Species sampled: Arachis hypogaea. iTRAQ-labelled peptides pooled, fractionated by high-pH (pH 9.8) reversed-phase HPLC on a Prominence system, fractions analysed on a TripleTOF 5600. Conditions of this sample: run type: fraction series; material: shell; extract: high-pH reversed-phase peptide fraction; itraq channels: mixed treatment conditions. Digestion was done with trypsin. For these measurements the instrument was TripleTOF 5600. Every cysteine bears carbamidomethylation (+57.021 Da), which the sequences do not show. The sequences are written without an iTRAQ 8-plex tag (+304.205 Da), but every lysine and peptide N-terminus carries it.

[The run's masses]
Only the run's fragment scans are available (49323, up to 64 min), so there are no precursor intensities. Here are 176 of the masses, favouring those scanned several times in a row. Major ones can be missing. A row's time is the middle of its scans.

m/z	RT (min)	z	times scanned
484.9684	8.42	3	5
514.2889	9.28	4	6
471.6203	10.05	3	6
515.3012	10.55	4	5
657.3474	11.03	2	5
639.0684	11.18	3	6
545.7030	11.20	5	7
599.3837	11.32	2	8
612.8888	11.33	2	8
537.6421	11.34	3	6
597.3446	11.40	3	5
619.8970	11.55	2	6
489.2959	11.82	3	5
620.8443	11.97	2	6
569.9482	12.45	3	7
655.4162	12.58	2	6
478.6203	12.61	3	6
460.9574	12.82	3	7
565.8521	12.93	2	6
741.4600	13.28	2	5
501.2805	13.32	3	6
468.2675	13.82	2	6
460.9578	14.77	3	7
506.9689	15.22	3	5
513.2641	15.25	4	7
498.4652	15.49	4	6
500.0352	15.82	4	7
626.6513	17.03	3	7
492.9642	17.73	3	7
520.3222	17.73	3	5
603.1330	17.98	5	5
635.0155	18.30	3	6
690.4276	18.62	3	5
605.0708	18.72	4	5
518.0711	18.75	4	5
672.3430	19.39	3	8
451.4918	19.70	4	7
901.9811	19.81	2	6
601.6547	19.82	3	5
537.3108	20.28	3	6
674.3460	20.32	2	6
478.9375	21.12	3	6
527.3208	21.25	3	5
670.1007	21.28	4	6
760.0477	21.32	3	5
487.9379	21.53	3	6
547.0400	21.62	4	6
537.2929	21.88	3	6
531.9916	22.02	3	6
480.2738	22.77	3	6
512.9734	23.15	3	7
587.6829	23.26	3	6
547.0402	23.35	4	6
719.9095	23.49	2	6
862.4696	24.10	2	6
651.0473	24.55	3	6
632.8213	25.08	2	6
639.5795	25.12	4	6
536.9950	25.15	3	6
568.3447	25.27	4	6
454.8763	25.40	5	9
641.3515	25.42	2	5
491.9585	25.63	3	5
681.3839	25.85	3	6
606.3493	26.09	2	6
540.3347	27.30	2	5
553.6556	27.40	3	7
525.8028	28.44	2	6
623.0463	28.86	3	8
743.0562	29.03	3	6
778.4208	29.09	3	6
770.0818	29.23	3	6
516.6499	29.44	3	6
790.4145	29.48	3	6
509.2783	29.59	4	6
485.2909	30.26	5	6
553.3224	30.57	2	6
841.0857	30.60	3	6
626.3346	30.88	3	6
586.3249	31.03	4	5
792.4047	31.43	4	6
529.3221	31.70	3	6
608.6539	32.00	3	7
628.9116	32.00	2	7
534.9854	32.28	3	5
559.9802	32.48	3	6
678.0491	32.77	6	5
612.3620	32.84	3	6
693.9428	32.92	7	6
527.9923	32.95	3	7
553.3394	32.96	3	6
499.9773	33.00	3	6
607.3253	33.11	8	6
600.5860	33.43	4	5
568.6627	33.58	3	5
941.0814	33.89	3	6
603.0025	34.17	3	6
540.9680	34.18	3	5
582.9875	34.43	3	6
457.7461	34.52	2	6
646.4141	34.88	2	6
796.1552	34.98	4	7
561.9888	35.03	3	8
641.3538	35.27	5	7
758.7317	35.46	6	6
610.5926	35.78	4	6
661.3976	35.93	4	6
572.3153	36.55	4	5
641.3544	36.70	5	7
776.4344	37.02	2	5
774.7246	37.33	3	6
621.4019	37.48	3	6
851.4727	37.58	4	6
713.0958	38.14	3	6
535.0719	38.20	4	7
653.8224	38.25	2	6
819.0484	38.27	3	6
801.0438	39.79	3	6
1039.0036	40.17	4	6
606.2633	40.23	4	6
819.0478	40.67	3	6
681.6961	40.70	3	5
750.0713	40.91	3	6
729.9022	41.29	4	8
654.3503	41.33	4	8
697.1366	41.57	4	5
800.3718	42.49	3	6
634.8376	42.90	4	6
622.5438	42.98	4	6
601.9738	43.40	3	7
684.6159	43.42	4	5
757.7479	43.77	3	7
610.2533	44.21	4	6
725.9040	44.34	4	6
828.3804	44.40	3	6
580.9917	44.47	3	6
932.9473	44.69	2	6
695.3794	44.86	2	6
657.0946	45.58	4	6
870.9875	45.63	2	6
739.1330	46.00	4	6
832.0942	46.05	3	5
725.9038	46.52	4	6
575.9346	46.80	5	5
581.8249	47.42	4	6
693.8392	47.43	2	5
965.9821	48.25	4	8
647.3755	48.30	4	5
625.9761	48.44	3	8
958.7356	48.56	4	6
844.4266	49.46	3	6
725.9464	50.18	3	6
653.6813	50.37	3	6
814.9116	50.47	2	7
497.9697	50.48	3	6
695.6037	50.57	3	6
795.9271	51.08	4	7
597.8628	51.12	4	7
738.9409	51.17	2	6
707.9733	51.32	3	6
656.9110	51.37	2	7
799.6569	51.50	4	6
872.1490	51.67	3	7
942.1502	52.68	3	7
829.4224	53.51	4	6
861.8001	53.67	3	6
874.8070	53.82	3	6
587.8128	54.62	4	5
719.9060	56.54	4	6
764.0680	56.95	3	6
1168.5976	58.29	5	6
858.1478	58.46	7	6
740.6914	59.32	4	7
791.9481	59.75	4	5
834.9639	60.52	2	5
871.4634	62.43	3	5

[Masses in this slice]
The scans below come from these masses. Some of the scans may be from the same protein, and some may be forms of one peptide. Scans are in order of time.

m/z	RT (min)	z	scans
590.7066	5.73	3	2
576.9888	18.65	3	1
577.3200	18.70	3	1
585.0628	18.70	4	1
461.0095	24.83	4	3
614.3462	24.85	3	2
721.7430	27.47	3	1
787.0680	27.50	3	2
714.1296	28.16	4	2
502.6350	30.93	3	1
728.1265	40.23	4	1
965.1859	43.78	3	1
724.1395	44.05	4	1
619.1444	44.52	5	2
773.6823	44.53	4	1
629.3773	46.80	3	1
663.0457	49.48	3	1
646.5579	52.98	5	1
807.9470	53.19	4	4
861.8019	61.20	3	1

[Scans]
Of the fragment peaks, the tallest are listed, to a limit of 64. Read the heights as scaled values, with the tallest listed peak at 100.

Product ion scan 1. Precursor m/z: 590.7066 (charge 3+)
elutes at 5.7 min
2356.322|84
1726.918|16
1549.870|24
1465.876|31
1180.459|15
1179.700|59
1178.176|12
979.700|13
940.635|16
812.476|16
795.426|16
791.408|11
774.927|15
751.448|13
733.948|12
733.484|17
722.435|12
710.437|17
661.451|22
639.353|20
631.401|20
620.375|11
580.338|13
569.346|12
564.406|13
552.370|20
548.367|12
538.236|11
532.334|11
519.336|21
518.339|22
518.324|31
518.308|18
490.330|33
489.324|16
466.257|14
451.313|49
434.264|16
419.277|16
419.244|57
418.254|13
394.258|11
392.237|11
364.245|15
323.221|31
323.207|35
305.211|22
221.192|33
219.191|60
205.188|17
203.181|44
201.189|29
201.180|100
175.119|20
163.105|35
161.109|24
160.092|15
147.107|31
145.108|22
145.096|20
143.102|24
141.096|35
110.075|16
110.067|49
Assignment: no confident match

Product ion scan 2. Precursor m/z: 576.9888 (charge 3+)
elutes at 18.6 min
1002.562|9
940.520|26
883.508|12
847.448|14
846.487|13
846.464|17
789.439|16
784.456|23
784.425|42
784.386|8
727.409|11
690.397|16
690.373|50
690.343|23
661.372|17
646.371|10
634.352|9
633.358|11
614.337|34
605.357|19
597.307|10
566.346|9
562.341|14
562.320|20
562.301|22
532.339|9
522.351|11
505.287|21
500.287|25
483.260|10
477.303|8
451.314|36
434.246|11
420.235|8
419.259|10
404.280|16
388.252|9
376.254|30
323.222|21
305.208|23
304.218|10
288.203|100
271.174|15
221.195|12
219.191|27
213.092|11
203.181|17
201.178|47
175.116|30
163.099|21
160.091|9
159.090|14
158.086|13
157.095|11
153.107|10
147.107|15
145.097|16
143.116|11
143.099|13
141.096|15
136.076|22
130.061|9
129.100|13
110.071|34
Assignment: AEGAGVGVGINPDIR
Chance of being right: 0.99
From: CDGSH iron-sulfur domain-containing protein NEET (Ahy_A09g042415, A0A444XVY9)
Labelled peaks: 175.116: y1; 271.174: y2-NH3; 288.203: y2; 376.254: b1; 477.303: a2; 483.260: y4-NH3; 500.287: y4; 505.287: b2; 562.320: b3; 597.307: y5-NH3; 605.357: a4; 614.337: y5; 633.358: b4; 690.373: b5; 727.409: y6; 784.425: y7; 789.439: b6; 846.464: b7; 883.508: y8; 940.520: y9; 1002.562: b9

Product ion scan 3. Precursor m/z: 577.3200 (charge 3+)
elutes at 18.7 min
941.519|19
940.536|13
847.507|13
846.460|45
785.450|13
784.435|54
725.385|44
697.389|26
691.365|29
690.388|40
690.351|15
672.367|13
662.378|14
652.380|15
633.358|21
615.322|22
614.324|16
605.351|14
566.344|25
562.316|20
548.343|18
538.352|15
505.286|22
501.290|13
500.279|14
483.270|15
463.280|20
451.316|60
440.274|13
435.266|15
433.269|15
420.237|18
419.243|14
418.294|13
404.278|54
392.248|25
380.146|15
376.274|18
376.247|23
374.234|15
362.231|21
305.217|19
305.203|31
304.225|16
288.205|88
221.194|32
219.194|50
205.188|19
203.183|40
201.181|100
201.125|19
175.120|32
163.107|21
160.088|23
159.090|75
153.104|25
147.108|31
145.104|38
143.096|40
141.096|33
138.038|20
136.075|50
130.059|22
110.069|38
Assignment: AEGAGVGVGINPDIR at M+1
Chance of being right: 0.99
From: CDGSH iron-sulfur domain-containing protein NEET (Ahy_A09g042415, A0A444XVY9)
Labelled peaks: 175.120: y1; 288.205: y2; 376.247: b1; 500.279: y4; 505.286: b2; 562.316: b3; 614.324: y5; 615.322: y5 isotope; 633.358: b4; 672.367: b5-H2O; 784.435: y7; 846.460: b7; 940.536: y9

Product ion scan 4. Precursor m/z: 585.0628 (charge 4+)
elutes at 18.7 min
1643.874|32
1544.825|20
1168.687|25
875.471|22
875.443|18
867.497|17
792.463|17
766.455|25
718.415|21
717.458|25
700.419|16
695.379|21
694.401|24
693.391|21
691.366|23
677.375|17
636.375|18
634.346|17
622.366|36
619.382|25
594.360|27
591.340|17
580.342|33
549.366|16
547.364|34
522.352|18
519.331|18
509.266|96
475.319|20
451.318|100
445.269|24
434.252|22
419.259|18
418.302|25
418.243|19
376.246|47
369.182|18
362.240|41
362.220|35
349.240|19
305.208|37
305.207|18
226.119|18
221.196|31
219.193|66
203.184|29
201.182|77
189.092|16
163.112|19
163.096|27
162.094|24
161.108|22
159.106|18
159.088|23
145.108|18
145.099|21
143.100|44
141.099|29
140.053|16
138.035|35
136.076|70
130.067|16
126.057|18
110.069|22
Assignment: GM[+15.9949]LAVYNSLSEDEKR at M+1
Chance of being right: 0.45
Competing matches: anything else (0.55)
From: Ketol-acid reductoisomerase, chloroplastic (Ahy_B03g066672, A0A445A4W1), if the peptide is right
Labelled peaks: 136.076: imm(Y); 362.240: b1; 509.266: b2; 594.360: a3; 634.346: y8++; 691.366: y9++; 693.391: b4; 792.463: b5; 1643.874: y11

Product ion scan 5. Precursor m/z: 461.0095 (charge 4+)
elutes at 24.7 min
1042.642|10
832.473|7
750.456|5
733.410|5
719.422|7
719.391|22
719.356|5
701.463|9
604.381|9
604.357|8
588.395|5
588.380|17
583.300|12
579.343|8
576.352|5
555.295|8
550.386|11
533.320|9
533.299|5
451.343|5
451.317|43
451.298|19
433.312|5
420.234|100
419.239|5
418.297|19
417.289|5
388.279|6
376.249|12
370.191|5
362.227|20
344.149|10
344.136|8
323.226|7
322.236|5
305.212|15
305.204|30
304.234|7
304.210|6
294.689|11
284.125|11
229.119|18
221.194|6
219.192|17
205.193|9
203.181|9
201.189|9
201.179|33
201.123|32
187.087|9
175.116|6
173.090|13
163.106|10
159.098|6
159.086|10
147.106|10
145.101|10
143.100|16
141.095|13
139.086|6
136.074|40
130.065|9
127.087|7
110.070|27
Assignment: DYTDIDLLHK
Chance of being right: 0.99
From: phosphomevalonate kinase (Ahy_A07g034055, A0A445CAU7)
Labelled peaks: 110.070: imm(H); 136.074: imm(Y); 294.689: y2++; 305.212: tag ion; 420.234: b1; 451.317: y1; 579.343: y7++; 583.300: b2; 588.380: y2; 701.463: y3; 1042.642: y6

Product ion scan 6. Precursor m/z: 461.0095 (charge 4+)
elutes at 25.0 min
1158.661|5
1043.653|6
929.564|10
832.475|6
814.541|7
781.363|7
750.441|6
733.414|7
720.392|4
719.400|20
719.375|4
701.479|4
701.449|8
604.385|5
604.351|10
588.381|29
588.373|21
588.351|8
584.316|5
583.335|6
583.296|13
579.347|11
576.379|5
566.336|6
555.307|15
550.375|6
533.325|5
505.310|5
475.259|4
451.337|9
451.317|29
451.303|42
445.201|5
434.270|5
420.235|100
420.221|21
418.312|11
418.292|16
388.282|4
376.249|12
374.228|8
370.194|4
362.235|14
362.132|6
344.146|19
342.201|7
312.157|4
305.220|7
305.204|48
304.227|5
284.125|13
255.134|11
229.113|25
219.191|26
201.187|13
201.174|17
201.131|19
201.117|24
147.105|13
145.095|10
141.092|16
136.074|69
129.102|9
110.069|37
The same precursor as scan 5 and at about the same time. Shared peaks include that scan's b1, b2, y1, y2, y3 and y7++.
Assignment: DYTDIDLLHK
Chance of being right: 0.99
From: phosphomevalonate kinase (Ahy_A07g034055, A0A445CAU7)
Labelled peaks: 110.069: imm(H); 136.074: imm(Y); 342.201: internal IDL; 344.146: internal DID; 420.235: b1; 451.317: y1; 555.307: a2; 579.347: y7++; 583.296: b2; 588.381: y2; 701.449: y3; 781.363: b4-H2O; 814.541: y4; 929.564: y5

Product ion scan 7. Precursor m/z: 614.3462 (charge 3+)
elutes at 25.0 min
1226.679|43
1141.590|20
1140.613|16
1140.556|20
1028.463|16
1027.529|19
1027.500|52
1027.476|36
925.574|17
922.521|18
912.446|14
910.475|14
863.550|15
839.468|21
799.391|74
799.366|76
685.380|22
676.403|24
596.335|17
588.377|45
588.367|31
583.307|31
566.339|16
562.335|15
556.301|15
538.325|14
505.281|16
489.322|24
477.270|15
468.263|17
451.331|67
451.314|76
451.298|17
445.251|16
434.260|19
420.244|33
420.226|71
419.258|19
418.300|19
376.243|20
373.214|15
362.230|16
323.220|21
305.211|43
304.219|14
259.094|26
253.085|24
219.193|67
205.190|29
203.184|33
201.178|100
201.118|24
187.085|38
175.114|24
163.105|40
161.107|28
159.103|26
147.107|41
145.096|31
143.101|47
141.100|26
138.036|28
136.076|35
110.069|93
Same neutral mass as scan 5, at another charge and at about the same time. The peaks in common include scan 5's b1, b2, y1 and y2.
Assignment: DYTDIDLLHK
Chance of being right: 0.99
From: phosphomevalonate kinase (Ahy_A07g034055, A0A445CAU7)
Labelled peaks: 110.069: imm(H); 136.076: imm(Y); 305.211: tag ion; 420.244: b1; 451.314: y1; 583.307: b2; 588.377: y2; 799.366: b4; 912.446: b5; 1027.500: b6; 1140.556: b7

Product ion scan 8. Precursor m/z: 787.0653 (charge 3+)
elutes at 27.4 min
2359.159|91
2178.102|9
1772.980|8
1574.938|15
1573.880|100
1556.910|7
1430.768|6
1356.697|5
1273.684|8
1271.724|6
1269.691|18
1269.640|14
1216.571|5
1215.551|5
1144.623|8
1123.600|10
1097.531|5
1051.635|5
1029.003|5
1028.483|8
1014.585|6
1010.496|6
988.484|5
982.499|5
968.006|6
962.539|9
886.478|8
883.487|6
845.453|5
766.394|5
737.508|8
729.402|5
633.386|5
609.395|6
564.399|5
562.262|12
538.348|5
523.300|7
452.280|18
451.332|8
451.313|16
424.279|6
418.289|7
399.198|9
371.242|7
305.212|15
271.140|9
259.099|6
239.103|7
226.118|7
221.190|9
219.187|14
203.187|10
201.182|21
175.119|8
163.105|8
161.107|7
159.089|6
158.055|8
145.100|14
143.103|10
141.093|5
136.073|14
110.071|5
Assignment: KYEDEIRNDYWGY
Chance of being right: 0.90
From: ATP synthase subunit d, mitochondrial (Ahy_A09g041504, A0A444XT34)
Labelled peaks: 136.073: imm(Y); 159.089: imm(W); 239.103: y2; 305.212: tag ion; 737.508: b1; 886.478: b9++; 968.006: b10++; 1144.623: b4; 1215.551: y9; 1273.684: b5; 2178.102: b12

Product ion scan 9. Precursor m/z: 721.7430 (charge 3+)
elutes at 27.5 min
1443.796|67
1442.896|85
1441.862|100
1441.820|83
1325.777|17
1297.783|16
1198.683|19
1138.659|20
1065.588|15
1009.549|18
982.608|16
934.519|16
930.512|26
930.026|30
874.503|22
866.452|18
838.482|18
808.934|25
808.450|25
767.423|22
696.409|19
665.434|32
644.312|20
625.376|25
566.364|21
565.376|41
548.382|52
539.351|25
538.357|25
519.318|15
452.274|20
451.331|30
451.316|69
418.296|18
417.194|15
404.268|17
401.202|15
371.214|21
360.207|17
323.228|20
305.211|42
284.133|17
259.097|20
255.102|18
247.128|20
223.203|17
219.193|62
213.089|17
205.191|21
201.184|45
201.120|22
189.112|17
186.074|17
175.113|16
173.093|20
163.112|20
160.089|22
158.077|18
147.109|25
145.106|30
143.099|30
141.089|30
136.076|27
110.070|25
Assignment: IFCLGLGQFQFPK
Chance of being right: 0.45
Competing matches: anything else (0.55)
From: Tetrapyrrole methylase domain-containing protein (Ahy_A07g034543, A0A445CCI1), if the peptide is right
Labelled peaks: 305.211: tag ion; 418.296: b1; 451.316: y1; 548.382: y2; 565.376: b2; 838.482: b4; 1065.588: b7; 1325.777: y9

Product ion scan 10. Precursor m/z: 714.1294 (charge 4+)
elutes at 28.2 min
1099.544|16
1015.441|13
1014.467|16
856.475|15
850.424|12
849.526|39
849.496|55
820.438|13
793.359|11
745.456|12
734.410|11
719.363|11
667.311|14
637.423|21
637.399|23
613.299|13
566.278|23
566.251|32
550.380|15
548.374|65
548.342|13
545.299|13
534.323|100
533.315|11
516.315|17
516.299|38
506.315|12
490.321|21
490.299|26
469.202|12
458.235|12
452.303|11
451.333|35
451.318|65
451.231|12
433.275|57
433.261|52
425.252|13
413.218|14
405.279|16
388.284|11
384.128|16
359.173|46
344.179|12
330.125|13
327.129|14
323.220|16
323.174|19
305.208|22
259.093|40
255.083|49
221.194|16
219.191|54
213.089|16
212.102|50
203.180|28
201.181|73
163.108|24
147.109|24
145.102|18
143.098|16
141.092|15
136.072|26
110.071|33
Assignment: QTPPQQDLGYDPNFVPDSVK
Chance of being right: 0.90
From: Eukaryotic translation initiation factor 3 subunit L (Ahy_A10g048141, A0A444X6U8)
Labelled peaks: 327.129: internal DPN; 359.173: internal PNF; 405.279: a1; 425.252: y5++; 433.275: b1; 451.231: internal PPQQ; 451.318: y1; 469.202: internal PQQD; 506.315: a2; 516.315: b2-H2O; 534.323: b2; 550.380: y2; 637.423: y3; 849.496: y5; 856.475: b5

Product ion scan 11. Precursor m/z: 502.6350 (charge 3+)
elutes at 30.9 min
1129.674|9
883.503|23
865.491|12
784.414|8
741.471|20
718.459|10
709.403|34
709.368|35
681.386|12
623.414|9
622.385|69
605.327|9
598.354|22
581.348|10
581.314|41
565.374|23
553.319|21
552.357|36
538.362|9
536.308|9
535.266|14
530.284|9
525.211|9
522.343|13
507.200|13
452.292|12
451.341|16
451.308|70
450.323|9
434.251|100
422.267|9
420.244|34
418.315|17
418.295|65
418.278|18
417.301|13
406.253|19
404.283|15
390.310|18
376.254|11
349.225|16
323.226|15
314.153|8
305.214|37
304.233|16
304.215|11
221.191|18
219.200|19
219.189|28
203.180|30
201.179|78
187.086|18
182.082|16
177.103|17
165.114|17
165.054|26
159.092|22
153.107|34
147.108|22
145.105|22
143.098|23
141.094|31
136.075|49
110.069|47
Assignment: LFGFNATK
Chance of being right: 0.98
From: Replication factor C subunit 1 (Ahy_A03g015730, A0A445E1D9)
Labelled peaks: 305.214: tag ion; 418.295: b1; 434.251: y5-NH3++; 552.357: y2; 565.374: b2; 622.385: b3; 623.414: y3; 865.491: b5-H2O; 883.503: b5

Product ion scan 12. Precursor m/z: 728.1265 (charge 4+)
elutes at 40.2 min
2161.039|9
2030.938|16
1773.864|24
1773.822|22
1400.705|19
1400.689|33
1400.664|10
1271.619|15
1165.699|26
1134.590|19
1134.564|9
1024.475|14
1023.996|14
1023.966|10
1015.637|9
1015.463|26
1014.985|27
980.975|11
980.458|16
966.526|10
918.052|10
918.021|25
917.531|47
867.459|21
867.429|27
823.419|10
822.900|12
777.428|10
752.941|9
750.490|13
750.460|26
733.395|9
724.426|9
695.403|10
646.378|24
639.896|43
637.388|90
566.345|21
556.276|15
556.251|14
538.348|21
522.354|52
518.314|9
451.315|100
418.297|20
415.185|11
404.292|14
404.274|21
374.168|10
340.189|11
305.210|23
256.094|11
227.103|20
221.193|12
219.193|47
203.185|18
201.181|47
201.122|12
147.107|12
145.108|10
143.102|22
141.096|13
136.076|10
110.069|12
Assignment: VNQMIEDHEPFEGESLLDAK
Chance of being right: 0.99
From: Elongation factor 1-gamma (Ahy_A02g008663, A0A445EF60)
Labelled peaks: 110.069: imm(H); 305.210: tag ion; 374.168: internal EPF; 404.274: b1; 451.315: y1; 518.314: b2; 522.354: y2; 637.388: y3; 646.378: b3; 750.460: y4; 777.428: b4; 822.900: b11++; 980.458: b14++; 1014.985: b15-H2O++; 1015.463: b15-NH3++; 1023.966: b15++; 1024.475: b15++ isotope; 1134.564: b7; 1271.619: b8; 1400.689: b9; 1773.822: b12

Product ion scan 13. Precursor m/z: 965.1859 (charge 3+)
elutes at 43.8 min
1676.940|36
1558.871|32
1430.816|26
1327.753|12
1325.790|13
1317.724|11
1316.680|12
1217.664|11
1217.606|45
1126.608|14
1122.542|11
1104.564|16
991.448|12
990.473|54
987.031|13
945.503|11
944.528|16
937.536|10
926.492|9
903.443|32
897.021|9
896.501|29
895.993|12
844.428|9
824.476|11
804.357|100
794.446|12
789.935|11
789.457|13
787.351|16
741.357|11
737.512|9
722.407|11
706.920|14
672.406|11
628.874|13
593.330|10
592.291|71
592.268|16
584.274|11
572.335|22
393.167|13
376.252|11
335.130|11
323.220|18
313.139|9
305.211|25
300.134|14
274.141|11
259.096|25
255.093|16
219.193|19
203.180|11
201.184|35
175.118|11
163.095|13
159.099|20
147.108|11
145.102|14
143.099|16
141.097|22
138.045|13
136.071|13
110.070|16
Assignment: KYGGELSSFVNLSVPDGSSWR
Chance of being right: 0.99
From: TF-B3 domain-containing protein (Ahy_B03g068179, A0A445A994)
Labelled peaks: 175.118: y1; 305.211: tag ion; 572.335: b5++; 592.291: y5; 628.874: b6++; 672.406: b7++; 737.512: b1; 787.351: y7-NH3; 789.457: b9++; 804.357: y7; 895.993: b11++; 903.443: y8; 990.473: y9; 1217.606: y11; 1316.680: y12; 1325.790: b7-H2O; 1430.816: b8; 1676.940: b10

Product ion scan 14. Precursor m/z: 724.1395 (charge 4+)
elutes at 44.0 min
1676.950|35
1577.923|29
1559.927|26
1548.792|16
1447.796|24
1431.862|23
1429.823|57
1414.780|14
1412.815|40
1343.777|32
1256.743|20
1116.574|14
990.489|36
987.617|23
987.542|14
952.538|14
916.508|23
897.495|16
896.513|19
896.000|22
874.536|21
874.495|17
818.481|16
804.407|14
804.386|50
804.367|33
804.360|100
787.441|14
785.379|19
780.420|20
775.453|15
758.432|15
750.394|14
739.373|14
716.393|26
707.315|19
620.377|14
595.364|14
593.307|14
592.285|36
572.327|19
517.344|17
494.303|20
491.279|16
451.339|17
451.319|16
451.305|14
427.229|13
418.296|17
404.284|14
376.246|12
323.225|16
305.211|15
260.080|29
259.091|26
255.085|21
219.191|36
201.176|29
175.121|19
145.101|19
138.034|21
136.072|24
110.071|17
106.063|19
Same neutral mass as scan 13, in a different charge state and at about the same time. Recurring here: that scan's b5++, b10, b11++, y1, y5 and y7.
Assignment: KYGGELSSFVNLSVPDGSSWR
Chance of being right: 0.99
From: TF-B3 domain-containing protein (Ahy_B03g068179, A0A445A994)
Labelled peaks: 175.121: y1; 305.211: tag ion; 572.327: b5++; 592.285: y5; 707.315: y6; 804.360: y7; 896.000: b11++; 952.538: b12++; 987.542: b13-NH3++; 1256.743: b6; 1343.777: b7; 1412.815: b8-H2O; 1676.950: b10

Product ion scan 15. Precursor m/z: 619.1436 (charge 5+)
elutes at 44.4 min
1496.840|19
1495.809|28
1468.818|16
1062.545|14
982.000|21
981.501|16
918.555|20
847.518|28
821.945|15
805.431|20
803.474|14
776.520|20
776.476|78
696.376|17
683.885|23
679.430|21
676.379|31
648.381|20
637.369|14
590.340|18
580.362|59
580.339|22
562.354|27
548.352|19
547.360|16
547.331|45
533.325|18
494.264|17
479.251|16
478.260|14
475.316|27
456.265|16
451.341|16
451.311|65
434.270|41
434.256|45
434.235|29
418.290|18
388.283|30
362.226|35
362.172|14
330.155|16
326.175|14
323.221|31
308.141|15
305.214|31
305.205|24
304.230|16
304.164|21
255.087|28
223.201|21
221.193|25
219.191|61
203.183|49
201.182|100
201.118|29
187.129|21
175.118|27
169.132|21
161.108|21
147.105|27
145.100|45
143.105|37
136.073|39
Assignment: ELEEKEEFFDGVIAAPVEK
Chance of being right: 0.99
From: Chalcone-flavonone isomerase family protein (Chi, G3LT02)
Labelled peaks: 305.214: tag ion; 434.256: b1; 451.311: y1; 547.331: b2; 562.354: y2-H2O; 580.362: y2; 648.381: a3; 676.379: b3; 679.430: y3; 683.885: b6++; 776.476: y4; 805.431: b4; 821.945: b8++; 847.518: y5; 918.555: y6; 981.501: b11++; 982.000: b11++ isotope; 1495.809: b7

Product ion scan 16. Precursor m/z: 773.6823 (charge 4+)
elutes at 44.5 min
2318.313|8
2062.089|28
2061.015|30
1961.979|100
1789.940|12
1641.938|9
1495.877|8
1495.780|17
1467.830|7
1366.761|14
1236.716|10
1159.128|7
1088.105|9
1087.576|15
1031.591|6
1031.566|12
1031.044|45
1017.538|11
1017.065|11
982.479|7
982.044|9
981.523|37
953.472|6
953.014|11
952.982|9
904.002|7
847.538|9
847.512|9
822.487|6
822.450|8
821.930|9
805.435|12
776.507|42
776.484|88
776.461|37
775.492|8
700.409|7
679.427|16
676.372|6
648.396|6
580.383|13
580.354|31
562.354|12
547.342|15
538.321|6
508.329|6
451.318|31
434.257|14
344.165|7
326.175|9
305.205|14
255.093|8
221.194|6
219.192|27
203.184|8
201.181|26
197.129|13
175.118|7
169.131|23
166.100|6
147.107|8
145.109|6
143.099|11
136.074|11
Same neutral mass as scan 15, in a different charge state and at about the same time. Shared peaks include that scan's b3, b4, b8++, y1, y2, y3, y4 and y5.
Assignment: ELEEKEEFFDGVIAAPVEK
Chance of being right: 0.99
From: Chalcone-flavonone isomerase family protein (Chi, G3LT02)
Labelled peaks: 169.131: internal PV-CO; 197.129: internal PV; 434.257: b1; 451.318: y1; 547.342: b2; 562.354: y2-H2O; 580.354: y2; 648.396: a3; 676.372: b3; 679.427: y3; 776.484: y4; 805.435: b4; 821.930: b8++; 847.512: y5; 952.982: b10++; 1031.044: b12++; 1087.576: b13++; 1366.761: b6; 1789.940: b9; 1961.979: b11

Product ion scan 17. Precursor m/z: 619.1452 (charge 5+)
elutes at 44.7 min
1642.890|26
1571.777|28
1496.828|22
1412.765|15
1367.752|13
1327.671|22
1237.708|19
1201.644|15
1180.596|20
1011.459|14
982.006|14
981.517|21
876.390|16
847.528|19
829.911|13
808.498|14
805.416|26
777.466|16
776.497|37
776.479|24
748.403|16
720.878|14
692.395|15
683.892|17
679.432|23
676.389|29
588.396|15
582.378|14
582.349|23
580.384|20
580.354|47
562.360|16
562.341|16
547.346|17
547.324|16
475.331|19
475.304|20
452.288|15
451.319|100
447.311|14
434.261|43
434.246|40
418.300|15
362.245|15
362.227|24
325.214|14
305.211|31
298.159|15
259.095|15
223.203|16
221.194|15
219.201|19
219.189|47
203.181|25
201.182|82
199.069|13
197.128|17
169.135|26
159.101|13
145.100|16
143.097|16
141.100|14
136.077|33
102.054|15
Same precursor as scan 15 and at about the same time. Recurring here: scan 15's b4, b6++, b11++, y1, y2, y3, y4 and y5.
Assignment: ELEEKEEFFDGVIAAPVEK
Chance of being right: 0.99
From: Chalcone-flavonone isomerase family protein (Chi, G3LT02)
Labelled peaks: 102.054: imm(E); 305.211: tag ion; 434.261: b1; 451.319: y1; 547.346: b2; 562.341: y2-H2O; 580.354: y2; 676.389: b3; 679.432: y3; 683.892: b6++; 748.403: b7++; 776.479: y4; 805.416: b4; 847.528: y5; 981.517: b11++; 1237.708: b5; 1642.890: b8

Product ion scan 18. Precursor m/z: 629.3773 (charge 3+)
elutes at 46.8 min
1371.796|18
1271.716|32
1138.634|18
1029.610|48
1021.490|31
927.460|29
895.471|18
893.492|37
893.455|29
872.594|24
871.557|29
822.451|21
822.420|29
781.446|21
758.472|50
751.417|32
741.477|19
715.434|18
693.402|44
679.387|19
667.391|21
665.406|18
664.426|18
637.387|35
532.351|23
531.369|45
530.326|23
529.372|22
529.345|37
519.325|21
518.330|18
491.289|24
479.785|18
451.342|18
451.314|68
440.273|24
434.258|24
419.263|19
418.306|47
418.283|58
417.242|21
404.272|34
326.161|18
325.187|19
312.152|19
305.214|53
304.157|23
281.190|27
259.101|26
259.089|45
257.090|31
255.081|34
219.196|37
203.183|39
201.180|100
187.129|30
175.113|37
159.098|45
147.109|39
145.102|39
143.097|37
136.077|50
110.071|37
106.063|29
Assignment: no reliable match

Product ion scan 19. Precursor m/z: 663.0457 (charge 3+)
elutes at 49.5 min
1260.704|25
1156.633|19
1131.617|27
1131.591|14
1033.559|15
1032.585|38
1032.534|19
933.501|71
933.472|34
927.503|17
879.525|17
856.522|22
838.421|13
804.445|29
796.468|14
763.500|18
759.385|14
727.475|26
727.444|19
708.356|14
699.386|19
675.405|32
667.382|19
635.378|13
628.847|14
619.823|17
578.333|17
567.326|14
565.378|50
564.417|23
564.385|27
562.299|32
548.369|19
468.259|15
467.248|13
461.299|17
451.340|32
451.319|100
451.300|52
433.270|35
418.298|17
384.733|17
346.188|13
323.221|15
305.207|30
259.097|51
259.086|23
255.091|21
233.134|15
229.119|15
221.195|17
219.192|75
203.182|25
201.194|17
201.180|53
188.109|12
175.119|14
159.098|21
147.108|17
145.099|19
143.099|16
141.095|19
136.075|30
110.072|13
Assignment: QELEEVVEYLK
Chance of being right: 0.99
From: AAA+ ATPase domain-containing protein (Ahy_B06g085269, A0A444YU04)
Labelled peaks: 136.075: imm(Y); 433.270: b1; 451.319: y1; 675.405: b3; 727.475: y3; 804.445: b4; 856.522: y4; 933.472: b5; 1032.534: b6; 1131.617: b7

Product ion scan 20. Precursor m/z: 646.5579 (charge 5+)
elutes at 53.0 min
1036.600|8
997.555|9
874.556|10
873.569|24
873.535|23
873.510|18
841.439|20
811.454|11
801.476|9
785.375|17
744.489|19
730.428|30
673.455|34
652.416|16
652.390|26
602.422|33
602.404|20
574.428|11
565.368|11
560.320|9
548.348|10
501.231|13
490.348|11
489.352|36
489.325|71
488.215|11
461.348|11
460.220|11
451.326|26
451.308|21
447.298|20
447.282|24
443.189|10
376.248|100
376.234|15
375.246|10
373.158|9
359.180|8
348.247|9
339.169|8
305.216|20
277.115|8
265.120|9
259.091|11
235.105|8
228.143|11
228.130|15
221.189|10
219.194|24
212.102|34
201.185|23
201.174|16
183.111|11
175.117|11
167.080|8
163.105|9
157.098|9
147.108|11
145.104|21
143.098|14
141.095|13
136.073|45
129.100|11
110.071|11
Assignment: ALIAAEYAGVQVQLAPNFEMGVSNK
Chance of being right: 0.90
From: Elongation factor 1-gamma (Ahy_A02g008663, A0A445EF60)
Labelled peaks: 136.073: imm(Y); 376.234: y4++; 376.248: b1; 451.326: y1; 461.348: a2; 488.215: internal PNFE; 489.325: b2; 565.368: y2; 574.428: a3; 602.422: b3; 652.390: y3; 673.455: b4; 744.489: b5; 873.535: b6; 1036.600: b7

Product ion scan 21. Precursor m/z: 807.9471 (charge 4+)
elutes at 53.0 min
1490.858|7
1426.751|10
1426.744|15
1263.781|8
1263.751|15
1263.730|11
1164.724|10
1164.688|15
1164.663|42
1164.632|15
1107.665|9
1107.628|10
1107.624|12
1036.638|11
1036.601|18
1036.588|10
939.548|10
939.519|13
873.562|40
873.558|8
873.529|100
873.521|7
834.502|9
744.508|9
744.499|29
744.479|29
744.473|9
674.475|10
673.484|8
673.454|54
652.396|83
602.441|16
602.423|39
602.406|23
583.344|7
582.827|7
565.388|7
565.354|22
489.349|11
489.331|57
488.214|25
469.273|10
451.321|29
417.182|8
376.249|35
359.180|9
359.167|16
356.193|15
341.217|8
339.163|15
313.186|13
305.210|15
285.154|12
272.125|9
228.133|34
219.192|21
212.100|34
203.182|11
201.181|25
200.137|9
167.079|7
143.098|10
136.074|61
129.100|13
Same neutral mass as scan 20, in a different charge state and at about the same time. The peaks in common include scan 20's b3, b4, b5, b6, b7, y1, y2 and y3.
Assignment: ALIAAEYAGVQVQLAPNFEMGVSNK
Chance of being right: 0.99
From: Elongation factor 1-gamma (Ahy_A02g008663, A0A445EF60)
Labelled peaks: 136.074: imm(Y); 272.125: internal AAE; 285.154: internal GVQ; 313.186: internal QLA; 341.217: internal VQL; 356.193: internal QVQ; 376.249: b1; 417.182: internal EMGV; 451.321: y1; 488.214: internal PNFE; 489.331: b2; 565.354: y2; 602.423: b3; 652.396: y3; 673.454: b4; 744.499: b5; 873.529: b6; 939.519: y6; 1036.601: b7; 1107.628: b8; 1164.663: b9; 1263.730: b10; 1426.744: y10; 1490.858: b12

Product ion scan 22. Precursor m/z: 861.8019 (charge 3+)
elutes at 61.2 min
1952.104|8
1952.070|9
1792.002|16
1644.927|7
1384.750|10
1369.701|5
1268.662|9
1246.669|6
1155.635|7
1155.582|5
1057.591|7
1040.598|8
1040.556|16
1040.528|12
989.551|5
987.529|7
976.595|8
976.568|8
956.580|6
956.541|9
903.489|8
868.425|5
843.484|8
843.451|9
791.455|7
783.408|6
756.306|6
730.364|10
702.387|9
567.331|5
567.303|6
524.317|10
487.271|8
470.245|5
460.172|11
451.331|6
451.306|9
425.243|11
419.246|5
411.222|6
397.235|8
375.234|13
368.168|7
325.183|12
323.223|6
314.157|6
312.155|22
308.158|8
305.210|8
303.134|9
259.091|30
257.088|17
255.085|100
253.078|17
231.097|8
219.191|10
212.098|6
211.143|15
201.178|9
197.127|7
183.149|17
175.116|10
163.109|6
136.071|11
Assignment: FDYILTQQALVAVDSGAPTNR
Chance of being right: 0.90
From: Ketol-acid reductoisomerase, chloroplastic (Ahy_B03g066672, A0A445A4W1)
Labelled peaks: 175.116: y1; 305.210: tag ion; 487.271: y4; 567.303: b2; 702.387: a3; 730.364: b3; 843.451: b4; 956.541: b5; 1057.591: b6; 1384.750: b9; 1952.070: b15-NH3

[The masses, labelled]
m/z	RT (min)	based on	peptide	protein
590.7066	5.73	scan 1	no label	-
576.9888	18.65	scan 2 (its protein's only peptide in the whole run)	AEGAGVGVGINPDIR	CDGSH iron-sulfur domain-containing protein NEET (A0A444XVY9) (rests on one peptide)
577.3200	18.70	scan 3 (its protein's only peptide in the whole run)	AEGAGVGVGINPDIR at M+1	CDGSH iron-sulfur domain-containing protein NEET (A0A444XVY9) (rests on one peptide)
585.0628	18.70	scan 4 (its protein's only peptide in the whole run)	GM[+15.9949]LAVYNSLSEDEKR at M+1 (only a guess)	Ketol-acid reductoisomerase, chloroplastic (A0A445A4W1), if the peptide is right (rests on one peptide)
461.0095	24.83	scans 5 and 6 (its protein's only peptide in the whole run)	DYTDIDLLHK	phosphomevalonate kinase (A0A445CAU7) (rests on one peptide)
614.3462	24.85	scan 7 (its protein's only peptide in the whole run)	DYTDIDLLHK	phosphomevalonate kinase (A0A445CAU7) (rests on one peptide)
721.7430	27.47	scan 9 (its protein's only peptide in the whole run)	IFCLGLGQFQFPK (only a guess)	Tetrapyrrole methylase domain-containing protein (A0A445CCI1), if the peptide is right (rests on one peptide)
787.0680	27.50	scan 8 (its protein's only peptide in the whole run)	KYEDEIRNDYWGY	ATP synthase subunit d, mitochondrial (A0A444XT34) (rests on one peptide)
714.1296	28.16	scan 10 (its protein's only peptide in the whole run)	QTPPQQDLGYDPNFVPDSVK	Eukaryotic translation initiation factor 3 subunit L (A0A444X6U8) (rests on one peptide)
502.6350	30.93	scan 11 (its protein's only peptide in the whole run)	LFGFNATK	Replication factor C subunit 1 (A0A445E1D9) (rests on one peptide)
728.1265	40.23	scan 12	VNQMIEDHEPFEGESLLDAK	Elongation factor 1-gamma (A0A445EF60)
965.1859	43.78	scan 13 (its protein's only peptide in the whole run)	KYGGELSSFVNLSVPDGSSWR	TF-B3 domain-containing protein (A0A445A994) (rests on one peptide)
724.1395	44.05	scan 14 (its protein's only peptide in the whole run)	KYGGELSSFVNLSVPDGSSWR	TF-B3 domain-containing protein (A0A445A994) (rests on one peptide)
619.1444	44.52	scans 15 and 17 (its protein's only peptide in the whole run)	ELEEKEEFFDGVIAAPVEK	Chi (rests on one peptide)
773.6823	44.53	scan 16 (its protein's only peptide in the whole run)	ELEEKEEFFDGVIAAPVEK	Chi (rests on one peptide)
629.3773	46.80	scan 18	no label	-
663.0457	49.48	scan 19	QELEEVVEYLK	AAA+ ATPase domain-containing protein (A0A444YU04)
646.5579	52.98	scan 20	ALIAAEYAGVQVQLAPNFEMGVSNK	Elongation factor 1-gamma (A0A445EF60)
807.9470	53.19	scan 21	ALIAAEYAGVQVQLAPNFEMGVSNK	Elongation factor 1-gamma (A0A445EF60)
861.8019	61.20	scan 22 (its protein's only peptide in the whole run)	FDYILTQQALVAVDSGAPTNR	Ketol-acid reductoisomerase, chloroplastic (A0A445A4W1) (rests on one peptide)

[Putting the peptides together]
- Scans 12, 20 and 21: 2 peptides of Elongation factor 1-gamma (Ahy_A02g008663, A0A445EF60). These scans cover residues 17-41 and 400-419 of its 422 residues.